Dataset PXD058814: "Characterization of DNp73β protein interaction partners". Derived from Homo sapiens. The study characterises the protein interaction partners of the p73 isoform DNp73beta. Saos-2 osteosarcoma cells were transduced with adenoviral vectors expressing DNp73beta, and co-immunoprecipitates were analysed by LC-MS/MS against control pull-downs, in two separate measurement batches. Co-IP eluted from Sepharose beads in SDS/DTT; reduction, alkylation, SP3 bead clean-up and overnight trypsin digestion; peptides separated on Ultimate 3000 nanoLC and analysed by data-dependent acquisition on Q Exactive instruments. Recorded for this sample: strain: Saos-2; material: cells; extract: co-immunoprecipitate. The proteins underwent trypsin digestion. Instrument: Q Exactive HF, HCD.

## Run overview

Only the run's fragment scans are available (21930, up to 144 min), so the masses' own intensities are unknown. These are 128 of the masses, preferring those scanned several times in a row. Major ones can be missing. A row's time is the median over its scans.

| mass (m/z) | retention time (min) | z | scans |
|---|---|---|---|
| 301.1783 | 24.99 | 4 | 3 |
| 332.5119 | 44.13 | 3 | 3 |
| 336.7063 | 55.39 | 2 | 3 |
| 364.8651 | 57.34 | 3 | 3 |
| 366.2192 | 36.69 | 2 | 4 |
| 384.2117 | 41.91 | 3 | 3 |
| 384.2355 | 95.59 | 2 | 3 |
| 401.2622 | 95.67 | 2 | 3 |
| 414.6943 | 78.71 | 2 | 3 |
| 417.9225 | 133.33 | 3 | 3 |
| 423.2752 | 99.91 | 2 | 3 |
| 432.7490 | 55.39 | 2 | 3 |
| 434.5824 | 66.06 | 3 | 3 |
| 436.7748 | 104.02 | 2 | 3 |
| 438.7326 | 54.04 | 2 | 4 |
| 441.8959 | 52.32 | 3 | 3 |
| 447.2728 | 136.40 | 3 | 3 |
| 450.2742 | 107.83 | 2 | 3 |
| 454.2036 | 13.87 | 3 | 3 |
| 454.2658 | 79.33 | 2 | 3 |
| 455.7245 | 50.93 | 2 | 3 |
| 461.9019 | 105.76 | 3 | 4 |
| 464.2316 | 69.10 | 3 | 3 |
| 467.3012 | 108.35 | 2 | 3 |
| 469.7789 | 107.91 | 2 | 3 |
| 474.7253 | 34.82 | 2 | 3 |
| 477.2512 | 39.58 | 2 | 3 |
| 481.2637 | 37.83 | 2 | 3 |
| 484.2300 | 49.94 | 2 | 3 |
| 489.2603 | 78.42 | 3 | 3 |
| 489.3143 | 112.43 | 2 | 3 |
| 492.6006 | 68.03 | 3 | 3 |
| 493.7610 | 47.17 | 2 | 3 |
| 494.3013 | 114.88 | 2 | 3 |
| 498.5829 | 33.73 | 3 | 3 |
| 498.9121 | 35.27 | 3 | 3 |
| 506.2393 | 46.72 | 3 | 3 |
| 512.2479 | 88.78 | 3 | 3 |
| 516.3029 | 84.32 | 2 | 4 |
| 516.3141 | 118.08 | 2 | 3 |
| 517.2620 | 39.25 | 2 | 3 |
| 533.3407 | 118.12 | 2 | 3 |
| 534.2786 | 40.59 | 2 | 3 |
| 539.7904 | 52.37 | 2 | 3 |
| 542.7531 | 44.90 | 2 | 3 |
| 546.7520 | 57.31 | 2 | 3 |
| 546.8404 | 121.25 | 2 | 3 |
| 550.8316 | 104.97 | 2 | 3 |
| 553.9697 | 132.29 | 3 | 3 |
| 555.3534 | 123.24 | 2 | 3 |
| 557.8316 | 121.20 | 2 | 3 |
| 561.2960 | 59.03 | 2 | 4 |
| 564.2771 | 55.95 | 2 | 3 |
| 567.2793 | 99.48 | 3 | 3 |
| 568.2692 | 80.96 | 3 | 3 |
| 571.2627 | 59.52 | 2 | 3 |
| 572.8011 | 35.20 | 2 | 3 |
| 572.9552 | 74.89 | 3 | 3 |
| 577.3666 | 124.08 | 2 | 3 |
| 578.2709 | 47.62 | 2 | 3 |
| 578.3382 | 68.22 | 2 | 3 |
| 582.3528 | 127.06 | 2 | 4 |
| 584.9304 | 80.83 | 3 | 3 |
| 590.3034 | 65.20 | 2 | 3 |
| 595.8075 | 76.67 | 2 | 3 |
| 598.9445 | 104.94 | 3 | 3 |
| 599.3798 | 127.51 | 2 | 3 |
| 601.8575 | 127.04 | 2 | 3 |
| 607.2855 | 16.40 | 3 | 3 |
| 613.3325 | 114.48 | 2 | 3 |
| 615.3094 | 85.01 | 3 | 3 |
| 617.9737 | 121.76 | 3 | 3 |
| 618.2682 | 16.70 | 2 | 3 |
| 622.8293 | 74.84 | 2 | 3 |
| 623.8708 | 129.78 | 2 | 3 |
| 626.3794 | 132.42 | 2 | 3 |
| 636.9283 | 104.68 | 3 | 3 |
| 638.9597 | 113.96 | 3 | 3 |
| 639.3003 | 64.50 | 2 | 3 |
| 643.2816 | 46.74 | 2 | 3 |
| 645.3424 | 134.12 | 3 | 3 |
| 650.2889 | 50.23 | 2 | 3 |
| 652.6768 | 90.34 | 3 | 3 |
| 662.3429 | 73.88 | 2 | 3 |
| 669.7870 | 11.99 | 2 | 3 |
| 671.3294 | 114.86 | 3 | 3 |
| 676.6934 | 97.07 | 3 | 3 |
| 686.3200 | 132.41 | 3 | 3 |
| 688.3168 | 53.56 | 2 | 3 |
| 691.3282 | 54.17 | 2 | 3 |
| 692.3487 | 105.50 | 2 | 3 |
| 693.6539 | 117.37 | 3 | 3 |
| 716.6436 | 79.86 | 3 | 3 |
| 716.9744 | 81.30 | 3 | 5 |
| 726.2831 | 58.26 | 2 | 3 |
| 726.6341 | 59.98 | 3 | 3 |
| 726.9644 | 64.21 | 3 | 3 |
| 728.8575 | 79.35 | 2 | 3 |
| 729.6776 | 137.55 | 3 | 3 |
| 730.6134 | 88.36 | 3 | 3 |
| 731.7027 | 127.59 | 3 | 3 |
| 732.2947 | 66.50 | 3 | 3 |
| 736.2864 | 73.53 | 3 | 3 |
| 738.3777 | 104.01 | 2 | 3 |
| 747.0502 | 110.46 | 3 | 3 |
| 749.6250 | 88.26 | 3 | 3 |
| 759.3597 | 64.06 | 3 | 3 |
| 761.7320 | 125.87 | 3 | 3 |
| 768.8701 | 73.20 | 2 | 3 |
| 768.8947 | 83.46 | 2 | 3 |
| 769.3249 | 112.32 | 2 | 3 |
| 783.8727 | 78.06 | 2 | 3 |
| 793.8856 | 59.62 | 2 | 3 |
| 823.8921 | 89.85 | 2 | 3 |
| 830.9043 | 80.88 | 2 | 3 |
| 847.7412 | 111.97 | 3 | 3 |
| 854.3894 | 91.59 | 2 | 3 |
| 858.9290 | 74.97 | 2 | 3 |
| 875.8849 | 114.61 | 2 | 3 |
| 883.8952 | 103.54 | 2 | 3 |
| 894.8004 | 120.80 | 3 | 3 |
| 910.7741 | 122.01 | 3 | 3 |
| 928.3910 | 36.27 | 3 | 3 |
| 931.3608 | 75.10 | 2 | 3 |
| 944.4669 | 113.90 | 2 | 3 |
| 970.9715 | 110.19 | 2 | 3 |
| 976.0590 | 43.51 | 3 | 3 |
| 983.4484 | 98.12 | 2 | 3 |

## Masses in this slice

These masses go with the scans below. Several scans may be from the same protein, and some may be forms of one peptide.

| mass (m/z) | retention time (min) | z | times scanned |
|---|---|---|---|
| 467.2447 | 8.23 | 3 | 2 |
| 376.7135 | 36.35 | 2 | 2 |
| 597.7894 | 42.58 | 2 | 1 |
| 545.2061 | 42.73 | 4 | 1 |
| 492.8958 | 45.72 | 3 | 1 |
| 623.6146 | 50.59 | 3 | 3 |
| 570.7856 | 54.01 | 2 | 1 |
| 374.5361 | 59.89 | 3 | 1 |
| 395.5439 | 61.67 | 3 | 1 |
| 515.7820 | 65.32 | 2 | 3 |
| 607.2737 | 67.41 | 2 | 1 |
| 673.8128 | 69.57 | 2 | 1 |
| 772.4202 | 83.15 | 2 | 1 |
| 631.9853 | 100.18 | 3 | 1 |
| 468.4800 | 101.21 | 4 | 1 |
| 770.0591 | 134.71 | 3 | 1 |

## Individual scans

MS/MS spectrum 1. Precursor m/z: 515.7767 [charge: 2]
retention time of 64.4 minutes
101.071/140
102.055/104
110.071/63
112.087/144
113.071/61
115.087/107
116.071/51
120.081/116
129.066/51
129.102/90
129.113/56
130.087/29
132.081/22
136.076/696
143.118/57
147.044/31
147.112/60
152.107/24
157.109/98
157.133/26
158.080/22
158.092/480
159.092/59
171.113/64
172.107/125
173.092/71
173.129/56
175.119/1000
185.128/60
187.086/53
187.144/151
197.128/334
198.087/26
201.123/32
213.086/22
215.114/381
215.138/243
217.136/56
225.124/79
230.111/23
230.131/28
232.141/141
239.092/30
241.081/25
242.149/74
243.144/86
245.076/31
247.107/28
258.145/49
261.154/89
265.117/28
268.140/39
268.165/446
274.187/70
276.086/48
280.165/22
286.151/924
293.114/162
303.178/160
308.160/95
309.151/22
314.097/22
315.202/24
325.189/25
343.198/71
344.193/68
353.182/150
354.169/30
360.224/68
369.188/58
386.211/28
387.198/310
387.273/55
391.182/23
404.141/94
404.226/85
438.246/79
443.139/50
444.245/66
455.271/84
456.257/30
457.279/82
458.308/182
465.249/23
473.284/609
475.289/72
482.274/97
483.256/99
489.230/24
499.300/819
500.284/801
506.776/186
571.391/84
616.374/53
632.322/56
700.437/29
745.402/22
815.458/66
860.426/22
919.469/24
Potential peptides:
1. QSDELALVR (90%)
Protein: Ribosome-binding protein 1 (RRBP1, Q9P2E9)
Explained peaks:
175.119 → y1
274.187 → y2
387.273 → y3
458.308 → y4
571.391 → y5
700.437 → y6
815.458 → y7
157.109 → y1-H2O
158.092 → y1-NH3
198.087 → b2-H2O
314.097 → b3-NH3
443.139 → b4-NH3
101.071 → a1
506.776 → p-H2O++
102.055 → immonium E
112.087 → immonium R-NH3
129.113 → immonium R

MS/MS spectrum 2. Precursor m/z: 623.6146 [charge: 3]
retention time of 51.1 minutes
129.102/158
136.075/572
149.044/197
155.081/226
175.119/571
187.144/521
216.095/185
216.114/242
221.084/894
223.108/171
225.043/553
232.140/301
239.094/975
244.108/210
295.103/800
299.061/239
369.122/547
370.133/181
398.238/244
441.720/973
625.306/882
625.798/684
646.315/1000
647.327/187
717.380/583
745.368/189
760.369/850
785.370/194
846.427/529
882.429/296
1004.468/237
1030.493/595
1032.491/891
Potential peptides: none found

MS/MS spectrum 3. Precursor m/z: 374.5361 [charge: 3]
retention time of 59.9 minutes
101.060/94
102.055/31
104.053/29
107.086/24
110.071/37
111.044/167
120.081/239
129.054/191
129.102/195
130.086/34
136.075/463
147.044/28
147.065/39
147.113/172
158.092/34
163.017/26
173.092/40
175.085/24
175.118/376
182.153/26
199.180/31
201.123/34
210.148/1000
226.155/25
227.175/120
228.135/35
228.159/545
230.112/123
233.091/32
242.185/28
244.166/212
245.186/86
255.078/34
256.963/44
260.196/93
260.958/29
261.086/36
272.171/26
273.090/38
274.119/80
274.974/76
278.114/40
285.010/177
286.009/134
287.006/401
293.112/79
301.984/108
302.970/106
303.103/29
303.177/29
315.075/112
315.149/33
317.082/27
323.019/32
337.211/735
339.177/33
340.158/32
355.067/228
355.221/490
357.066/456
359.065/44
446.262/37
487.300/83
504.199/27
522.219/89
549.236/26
Potential peptides:
1. TQYELIAQR (90%)
Protein: Keratin, type II cytoskeletal 1b (KRT77, Q7Z794) (or a close relative), a common contaminant
Explained peaks:
175.118 → y1
303.177 → y2
487.300 → y4
230.112 → b2
522.219 → b4
158.092 → y1-NH3
102.055 → immonium E
136.075 → immonium Y

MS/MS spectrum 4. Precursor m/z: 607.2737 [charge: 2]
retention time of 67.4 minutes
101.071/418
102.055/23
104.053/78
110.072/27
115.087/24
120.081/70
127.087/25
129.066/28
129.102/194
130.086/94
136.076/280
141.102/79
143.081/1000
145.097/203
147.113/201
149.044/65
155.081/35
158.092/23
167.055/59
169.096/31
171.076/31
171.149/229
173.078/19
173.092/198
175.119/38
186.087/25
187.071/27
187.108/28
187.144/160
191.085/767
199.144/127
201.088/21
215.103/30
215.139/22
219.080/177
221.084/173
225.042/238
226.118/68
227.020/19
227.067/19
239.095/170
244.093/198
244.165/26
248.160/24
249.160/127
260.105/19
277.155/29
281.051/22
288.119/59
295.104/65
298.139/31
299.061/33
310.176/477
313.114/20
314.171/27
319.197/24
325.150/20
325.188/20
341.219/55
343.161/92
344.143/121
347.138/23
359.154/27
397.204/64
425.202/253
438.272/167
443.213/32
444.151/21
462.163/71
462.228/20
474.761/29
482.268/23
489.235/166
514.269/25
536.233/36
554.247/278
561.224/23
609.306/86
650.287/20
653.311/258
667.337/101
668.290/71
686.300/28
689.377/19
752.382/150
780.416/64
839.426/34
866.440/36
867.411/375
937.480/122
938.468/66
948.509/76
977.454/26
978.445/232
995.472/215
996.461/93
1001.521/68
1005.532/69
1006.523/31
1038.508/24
Potential peptides:
1. SMQDVVEDYK (99%)
Protein: Keratin, type II cytoskeletal 1b (KRT77, Q7Z794) (or a close relative), a common contaminant
Explained peaks:
147.113 → y1
310.176 → y2
425.202 → y3
554.247 → y4
653.311 → y5
752.382 → y6
867.411 → y7
995.472 → y8
219.080 → b2
347.138 → b3
462.163 → b4
561.224 → b5
129.102 → y1-H2O
130.086 → y1-NH3
536.233 → y4-H2O
977.454 → y8-H2O
978.445 → y8-NH3
489.235 → y8-H2O++
444.151 → b4-H2O
191.085 → a2
314.171 → int(DVV)
343.161 → int(QDV)
344.143 → int(VED)
443.213 → int(DVVE)
101.071 → immonium Q
102.055 → immonium E
104.053 → immonium M
136.076 → immonium Y

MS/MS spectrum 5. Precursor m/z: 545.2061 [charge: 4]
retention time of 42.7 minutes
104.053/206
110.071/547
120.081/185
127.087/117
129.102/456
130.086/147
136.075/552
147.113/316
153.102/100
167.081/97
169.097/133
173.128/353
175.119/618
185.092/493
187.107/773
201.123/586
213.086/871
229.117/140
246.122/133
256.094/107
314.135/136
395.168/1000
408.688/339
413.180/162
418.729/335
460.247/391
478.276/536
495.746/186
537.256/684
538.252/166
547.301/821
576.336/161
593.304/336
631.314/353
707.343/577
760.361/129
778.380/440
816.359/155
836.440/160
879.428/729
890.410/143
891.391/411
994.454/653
Potential peptides: none found

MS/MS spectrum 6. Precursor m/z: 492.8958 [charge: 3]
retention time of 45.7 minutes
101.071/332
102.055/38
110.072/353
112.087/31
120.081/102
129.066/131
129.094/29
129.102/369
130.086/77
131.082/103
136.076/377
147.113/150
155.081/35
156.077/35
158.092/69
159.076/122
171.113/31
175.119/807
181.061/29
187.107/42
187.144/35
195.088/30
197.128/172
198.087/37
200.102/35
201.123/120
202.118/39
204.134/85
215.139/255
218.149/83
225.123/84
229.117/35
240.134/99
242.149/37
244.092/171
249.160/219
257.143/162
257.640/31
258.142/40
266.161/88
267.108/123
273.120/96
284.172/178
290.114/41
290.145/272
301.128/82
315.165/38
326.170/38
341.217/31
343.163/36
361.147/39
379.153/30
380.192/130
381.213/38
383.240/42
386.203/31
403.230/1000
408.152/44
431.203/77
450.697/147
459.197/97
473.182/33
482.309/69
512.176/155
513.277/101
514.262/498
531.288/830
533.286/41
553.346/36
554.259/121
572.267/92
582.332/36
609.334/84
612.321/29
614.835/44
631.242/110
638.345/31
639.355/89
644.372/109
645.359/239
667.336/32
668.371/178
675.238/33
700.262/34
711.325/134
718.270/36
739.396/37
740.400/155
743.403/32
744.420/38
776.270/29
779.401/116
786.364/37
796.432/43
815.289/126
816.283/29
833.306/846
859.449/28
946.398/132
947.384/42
Potential peptides:
1. GTYHGDSDLQLDR (99%)
Protein: Tubulin beta chain (TUBB, P07437)
Explained peaks:
175.119 → y1
290.145 → y2
403.230 → y3
202.118 → y3++
531.288 → y4
644.372 → y5
159.076 → b2
459.197 → b4
631.242 → b6
833.306 → b8
946.398 → b9
158.092 → y1-NH3
273.120 → y2-NH3
386.203 → y3-NH3
513.277 → y4-H2O
514.262 → y4-NH3
257.143 → y4-H2O++
700.262 → b7-H2O
815.289 → b8-H2O
408.152 → b8-H2O++
131.082 → a2
431.203 → a4
195.088 → int(HG)
201.123 → int(DL-CO)
229.117 → int(DL)
242.149 → int(LQ)
301.128 → int(YH)
101.071 → immonium Q
110.072 → immonium H
112.087 → immonium R-NH3
136.076 → immonium Y

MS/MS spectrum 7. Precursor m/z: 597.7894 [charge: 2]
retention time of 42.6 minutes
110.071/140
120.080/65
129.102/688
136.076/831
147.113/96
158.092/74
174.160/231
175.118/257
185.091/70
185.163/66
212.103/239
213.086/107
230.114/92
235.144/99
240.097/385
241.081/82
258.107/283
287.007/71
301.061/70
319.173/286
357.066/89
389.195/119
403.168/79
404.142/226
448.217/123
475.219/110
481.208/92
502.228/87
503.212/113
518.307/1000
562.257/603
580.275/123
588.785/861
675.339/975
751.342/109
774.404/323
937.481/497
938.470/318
Potential peptides:
1. QEYVLNESGR (99%)
Protein: Protein-glutamine gamma-glutamyltransferase K (TGM1, P22735)
Explained peaks:
175.118 → y1
319.173 → y3
448.217 → y4
562.257 → y5
675.339 → y6
774.404 → y7
937.481 → y8
258.107 → b2
158.092 → y1-NH3
240.097 → b2-H2O
241.081 → b2-NH3
403.168 → b3-H2O
404.142 → b3-NH3
502.228 → b4-H2O
503.212 → b4-NH3
230.114 → a2
588.785 → p-H2O++
136.076 → immonium Y

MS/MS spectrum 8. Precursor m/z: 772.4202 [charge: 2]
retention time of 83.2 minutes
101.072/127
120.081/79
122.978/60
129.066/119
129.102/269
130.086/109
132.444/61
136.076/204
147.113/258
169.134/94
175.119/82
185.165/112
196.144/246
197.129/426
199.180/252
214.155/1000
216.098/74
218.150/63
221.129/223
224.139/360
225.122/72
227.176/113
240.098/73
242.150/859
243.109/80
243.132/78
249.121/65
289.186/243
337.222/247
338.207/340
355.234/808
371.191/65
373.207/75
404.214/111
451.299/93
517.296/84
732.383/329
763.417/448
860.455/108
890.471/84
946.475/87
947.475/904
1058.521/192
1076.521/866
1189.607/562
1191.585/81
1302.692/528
Potential peptides:
1. QLLLESQSQLDAAK (99%)
Protein: Ribosome-binding protein 1 (RRBP1, Q9P2E9)
Explained peaks:
147.113 → y1
218.150 → y2
289.186 → y3
404.214 → y4
517.296 → y5
732.383 → y7
860.455 → y8
947.475 → y9
1076.521 → y10
1189.607 → y11
1302.692 → y12
242.150 → b2
355.234 → b3
129.102 → y1-H2O
130.086 → y1-NH3
224.139 → b2-H2O
225.122 → b2-NH3
337.222 → b3-H2O
338.207 → b3-NH3
101.072 → a1
214.155 → a2
763.417 → p-H2O++
199.180 → int(LL-CO)
216.098 → int(SQ)
227.176 → int(LL)
243.132 → int(LE)
371.191 → int(LDAA)

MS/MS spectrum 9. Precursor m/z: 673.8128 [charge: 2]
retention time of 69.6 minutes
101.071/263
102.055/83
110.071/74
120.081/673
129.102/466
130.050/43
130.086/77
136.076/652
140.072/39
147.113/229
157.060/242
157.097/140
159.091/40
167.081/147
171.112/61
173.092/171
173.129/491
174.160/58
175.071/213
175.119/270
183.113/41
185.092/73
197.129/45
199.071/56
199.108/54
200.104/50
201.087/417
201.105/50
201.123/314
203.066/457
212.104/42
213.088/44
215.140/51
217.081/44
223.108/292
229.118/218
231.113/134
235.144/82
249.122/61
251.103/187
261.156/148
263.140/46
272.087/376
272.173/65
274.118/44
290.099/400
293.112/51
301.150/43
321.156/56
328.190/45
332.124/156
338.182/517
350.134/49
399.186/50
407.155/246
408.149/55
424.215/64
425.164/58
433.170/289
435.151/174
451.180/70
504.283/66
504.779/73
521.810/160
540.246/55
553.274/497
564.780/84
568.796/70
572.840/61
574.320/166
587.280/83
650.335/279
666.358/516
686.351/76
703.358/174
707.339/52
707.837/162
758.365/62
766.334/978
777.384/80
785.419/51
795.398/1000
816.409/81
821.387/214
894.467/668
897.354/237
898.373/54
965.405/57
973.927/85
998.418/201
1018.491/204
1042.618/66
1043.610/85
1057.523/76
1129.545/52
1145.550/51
Potential peptides:
1. SDSYVELSQYR (99%)
Protein: Nuclear cap-binding protein subunit 2 (NCBP2, P52298)
Explained peaks:
175.119 → y1
338.182 → y2
553.274 → y4
666.358 → y5
795.398 → y6
894.467 → y7
1057.523 → y8
203.066 → b2
290.099 → b3
321.156 → y2-NH3
777.384 → y6-H2O
272.087 → b3-H2O
435.151 → b4-H2O
175.071 → a2
101.071 → immonium Q
102.055 → immonium E
136.076 → immonium Y

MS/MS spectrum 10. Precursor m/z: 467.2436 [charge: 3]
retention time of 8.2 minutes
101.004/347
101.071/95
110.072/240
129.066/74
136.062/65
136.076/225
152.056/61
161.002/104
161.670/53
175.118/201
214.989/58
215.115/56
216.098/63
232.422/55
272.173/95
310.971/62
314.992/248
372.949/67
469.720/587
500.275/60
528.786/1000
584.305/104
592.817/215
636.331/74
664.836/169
Potential peptides: no peptide assigned

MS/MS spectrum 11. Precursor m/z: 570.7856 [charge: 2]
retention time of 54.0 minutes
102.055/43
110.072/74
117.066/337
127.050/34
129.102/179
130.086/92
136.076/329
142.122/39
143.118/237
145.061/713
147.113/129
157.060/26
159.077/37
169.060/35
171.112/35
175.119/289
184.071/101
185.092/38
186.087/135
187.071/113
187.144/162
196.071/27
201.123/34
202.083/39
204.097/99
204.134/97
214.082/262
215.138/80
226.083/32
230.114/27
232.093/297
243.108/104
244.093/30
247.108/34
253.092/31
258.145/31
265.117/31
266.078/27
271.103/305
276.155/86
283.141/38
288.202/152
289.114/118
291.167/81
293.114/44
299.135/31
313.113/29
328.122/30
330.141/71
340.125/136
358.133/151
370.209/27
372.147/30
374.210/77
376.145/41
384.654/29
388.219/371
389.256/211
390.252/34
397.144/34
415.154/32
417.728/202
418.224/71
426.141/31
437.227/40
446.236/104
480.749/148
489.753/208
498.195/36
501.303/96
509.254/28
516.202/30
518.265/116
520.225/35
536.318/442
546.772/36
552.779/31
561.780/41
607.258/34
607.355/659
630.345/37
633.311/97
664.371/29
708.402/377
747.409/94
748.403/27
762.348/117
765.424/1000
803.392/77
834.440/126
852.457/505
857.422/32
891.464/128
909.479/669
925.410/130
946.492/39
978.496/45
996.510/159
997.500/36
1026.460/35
Potential peptides:
1. SGSGSGTAFTLR (99%)
Explained peaks:
175.119 → y1
288.202 → y2
536.318 → y4
607.355 → y5
708.402 → y6
765.424 → y7
852.457 → y8
909.479 → y9
996.510 → y10
145.061 → b2
232.093 → b3
289.114 → b4
376.145 → b5
747.409 → y7-H2O
748.403 → y7-NH3
374.210 → y7-H2O++
834.440 → y8-H2O
417.728 → y8-H2O++
891.464 → y9-H2O
446.236 → y9-H2O++
978.496 → y10-H2O
489.753 → y10-H2O++
518.265 → y11-H2O++
127.050 → b2-H2O
214.082 → b3-H2O
271.103 → b4-H2O
358.133 → b5-H2O
415.154 → b6-H2O
516.202 → b7-H2O
117.066 → a2
204.097 → a3
561.780 → p-H2O++
159.077 → int(GT)
184.071 → int(GSG-H2O)
187.144 → int(TL-CO)
202.083 → int(GSG)
215.138 → int(TL)
230.114 → int(GTA)

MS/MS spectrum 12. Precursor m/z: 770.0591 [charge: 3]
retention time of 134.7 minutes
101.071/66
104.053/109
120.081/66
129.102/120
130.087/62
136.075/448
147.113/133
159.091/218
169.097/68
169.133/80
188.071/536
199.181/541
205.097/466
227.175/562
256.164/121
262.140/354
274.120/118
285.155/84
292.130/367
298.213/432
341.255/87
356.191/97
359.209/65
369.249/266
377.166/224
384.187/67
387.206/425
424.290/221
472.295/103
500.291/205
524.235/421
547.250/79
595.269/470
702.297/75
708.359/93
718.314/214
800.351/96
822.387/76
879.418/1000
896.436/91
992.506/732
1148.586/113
Potential peptides: unidentified

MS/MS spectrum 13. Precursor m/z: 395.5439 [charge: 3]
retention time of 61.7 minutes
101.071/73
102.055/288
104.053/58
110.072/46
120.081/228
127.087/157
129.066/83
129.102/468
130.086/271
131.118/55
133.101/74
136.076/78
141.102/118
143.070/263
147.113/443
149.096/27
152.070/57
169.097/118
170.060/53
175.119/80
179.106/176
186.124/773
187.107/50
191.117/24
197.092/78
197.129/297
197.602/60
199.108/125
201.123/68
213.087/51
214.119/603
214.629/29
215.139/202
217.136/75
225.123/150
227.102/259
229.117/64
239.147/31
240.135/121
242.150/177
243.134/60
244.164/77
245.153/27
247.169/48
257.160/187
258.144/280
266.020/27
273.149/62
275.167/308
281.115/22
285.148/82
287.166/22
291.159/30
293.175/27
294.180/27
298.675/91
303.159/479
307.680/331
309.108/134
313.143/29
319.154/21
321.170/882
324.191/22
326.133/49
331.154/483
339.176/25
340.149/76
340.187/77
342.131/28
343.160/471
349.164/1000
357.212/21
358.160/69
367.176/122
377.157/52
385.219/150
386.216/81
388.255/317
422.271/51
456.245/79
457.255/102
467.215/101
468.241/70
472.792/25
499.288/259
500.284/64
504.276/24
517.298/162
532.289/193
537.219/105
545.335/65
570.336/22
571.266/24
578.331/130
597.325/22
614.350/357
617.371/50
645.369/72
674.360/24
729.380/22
Potential peptides:
1. NVEIDPEIQK (85%)
2. NVELDPEIQK (15%)
Protein: Keratin, type II cytoskeletal 1 (KRT1, P04264) (or a close relative), a common contaminant
Explained peaks (top candidate):
147.113 → y1
275.167 → y2
388.255 → y3
517.298 → y4
614.350 → y5
307.680 → y5++
729.380 → y6
214.119 → b2
343.160 → b3
456.245 → b4
571.266 → b5
129.102 → y1-H2O
130.086 → y1-NH3
257.160 → y2-H2O
258.144 → y2-NH3
499.288 → y4-H2O
597.325 → y5-NH3
298.675 → y5-H2O++
197.092 → b2-NH3
326.133 → b3-NH3
186.124 → a2
340.149 → int(EID-H2O)
340.187 → int(PEI)
342.131 → int(DPE)
358.160 → int(EID)
101.071 → immonium Q
102.055 → immonium E

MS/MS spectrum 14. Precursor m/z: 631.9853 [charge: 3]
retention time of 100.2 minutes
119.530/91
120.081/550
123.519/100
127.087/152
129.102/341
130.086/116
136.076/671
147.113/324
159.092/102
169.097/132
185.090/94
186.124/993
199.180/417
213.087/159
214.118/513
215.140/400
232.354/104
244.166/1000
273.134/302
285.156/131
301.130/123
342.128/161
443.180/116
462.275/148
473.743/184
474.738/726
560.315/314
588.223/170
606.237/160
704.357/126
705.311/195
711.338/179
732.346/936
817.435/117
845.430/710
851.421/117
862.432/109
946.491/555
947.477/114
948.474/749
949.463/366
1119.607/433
Potential peptides: none found

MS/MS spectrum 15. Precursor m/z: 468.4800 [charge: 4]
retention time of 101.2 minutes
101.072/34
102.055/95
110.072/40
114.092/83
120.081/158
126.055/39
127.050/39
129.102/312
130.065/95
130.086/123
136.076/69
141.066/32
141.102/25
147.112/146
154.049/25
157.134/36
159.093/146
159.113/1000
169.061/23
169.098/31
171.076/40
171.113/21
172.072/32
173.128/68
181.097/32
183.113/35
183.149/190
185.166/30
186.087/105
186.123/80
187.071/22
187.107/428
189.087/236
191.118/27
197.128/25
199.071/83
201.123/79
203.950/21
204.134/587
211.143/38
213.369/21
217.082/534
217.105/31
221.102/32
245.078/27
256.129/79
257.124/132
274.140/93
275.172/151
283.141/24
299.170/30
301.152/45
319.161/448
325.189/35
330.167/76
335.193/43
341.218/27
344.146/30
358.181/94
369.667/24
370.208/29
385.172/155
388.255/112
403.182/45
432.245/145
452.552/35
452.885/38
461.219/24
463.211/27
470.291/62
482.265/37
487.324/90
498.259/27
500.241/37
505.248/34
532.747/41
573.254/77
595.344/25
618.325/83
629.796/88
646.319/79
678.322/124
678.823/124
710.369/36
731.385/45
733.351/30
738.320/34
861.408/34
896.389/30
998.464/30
Potential peptides:
1. SVSELPIM(ox)HQDWLN(deam)GK (98%)
Explained peaks:
147.112 → y1
204.134 → y2
319.161 → y3
432.245 → y4
618.325 → y5
733.351 → y6
861.408 → y7
998.464 → y8
573.254 → y9++
629.796 → y10++
678.322 → y11++
452.552 → y11+++
187.107 → b2
274.140 → b3
403.182 → b4
129.102 → y1-H2O
130.086 → y1-NH3
186.123 → y2-H2O
301.152 → y5-NH3++
169.098 → b2-H2O
256.129 → b3-H2O
385.172 → b4-H2O
498.259 → b5-H2O
159.113 → a2
183.149 → int(LP-CO)
189.087 → int(SE-CO)
199.071 → int(SE-H2O)
211.143 → int(LP)
217.082 → int(SE)
330.167 → int(SEL)
358.181 → int(PIM(ox))
738.320 → int(PIM(ox)HQD)
101.072 → immonium Q
102.055 → immonium E
110.072 → immonium H
159.093 → immonium W
452.885 → y11+++ isotope
678.823 → y11++ isotope

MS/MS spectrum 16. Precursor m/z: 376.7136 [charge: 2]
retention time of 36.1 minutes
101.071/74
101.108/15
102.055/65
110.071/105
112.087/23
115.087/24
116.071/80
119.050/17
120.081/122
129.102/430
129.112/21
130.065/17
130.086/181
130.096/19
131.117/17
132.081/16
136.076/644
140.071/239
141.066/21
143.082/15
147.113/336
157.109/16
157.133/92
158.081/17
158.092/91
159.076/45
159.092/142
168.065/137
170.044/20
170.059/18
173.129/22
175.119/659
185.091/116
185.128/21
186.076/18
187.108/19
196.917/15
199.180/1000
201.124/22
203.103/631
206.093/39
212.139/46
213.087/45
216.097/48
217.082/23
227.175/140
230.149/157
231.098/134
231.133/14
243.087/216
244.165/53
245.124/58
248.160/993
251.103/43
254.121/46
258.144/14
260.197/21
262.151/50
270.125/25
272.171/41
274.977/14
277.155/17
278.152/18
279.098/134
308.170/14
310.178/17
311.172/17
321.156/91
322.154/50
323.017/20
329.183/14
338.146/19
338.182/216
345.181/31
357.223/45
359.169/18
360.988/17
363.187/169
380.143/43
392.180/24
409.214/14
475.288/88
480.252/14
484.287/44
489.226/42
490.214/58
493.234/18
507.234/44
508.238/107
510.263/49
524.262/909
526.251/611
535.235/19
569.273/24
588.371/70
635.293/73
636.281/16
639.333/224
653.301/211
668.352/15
Potential peptides: not identified

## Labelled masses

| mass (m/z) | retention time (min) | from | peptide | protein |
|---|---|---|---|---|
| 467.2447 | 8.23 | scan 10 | unassigned | - |
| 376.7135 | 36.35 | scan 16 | unassigned | - |
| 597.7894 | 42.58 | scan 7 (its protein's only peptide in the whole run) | QEYVLNESGR | TGM1 (rests on one peptide) |
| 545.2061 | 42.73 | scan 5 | unassigned | - |
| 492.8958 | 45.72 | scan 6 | GTYHGDSDLQLDR | TUBB |
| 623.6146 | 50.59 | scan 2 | unassigned | - |
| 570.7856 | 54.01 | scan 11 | SGSGSGTAFTLR | - |
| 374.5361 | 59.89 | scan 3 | TQYELIAQR | KRT77 (or a close relative), a contaminant |
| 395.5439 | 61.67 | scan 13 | NVEIDPEIQK | KRT1 (or a close relative), a contaminant |
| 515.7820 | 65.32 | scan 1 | QSDELALVR | RRBP1 |
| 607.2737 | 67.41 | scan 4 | SMQDVVEDYK | KRT77 (or a close relative), a contaminant |
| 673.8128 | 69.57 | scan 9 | SDSYVELSQYR | NCBP2 |
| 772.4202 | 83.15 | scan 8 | QLLLESQSQLDAAK | RRBP1 |
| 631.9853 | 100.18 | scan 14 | unassigned | - |
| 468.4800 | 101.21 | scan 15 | SVSELPIM(ox)HQDWLN(deam)GK | - |
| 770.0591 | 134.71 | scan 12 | unassigned | - |

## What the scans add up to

- Scans 1 and 8: 2 peptides of Ribosome-binding protein 1 (RRBP1, Q9P2E9). These scans cover residues 1228-1241 and 1247-1255 of its 1410 residues.
- Scans 3 and 4: 2 peptides of Keratin, type II cytoskeletal 1b (KRT77, Q7Z794), a common contaminant. These scans cover residues 242-251 and 340-348 of its 578 residues.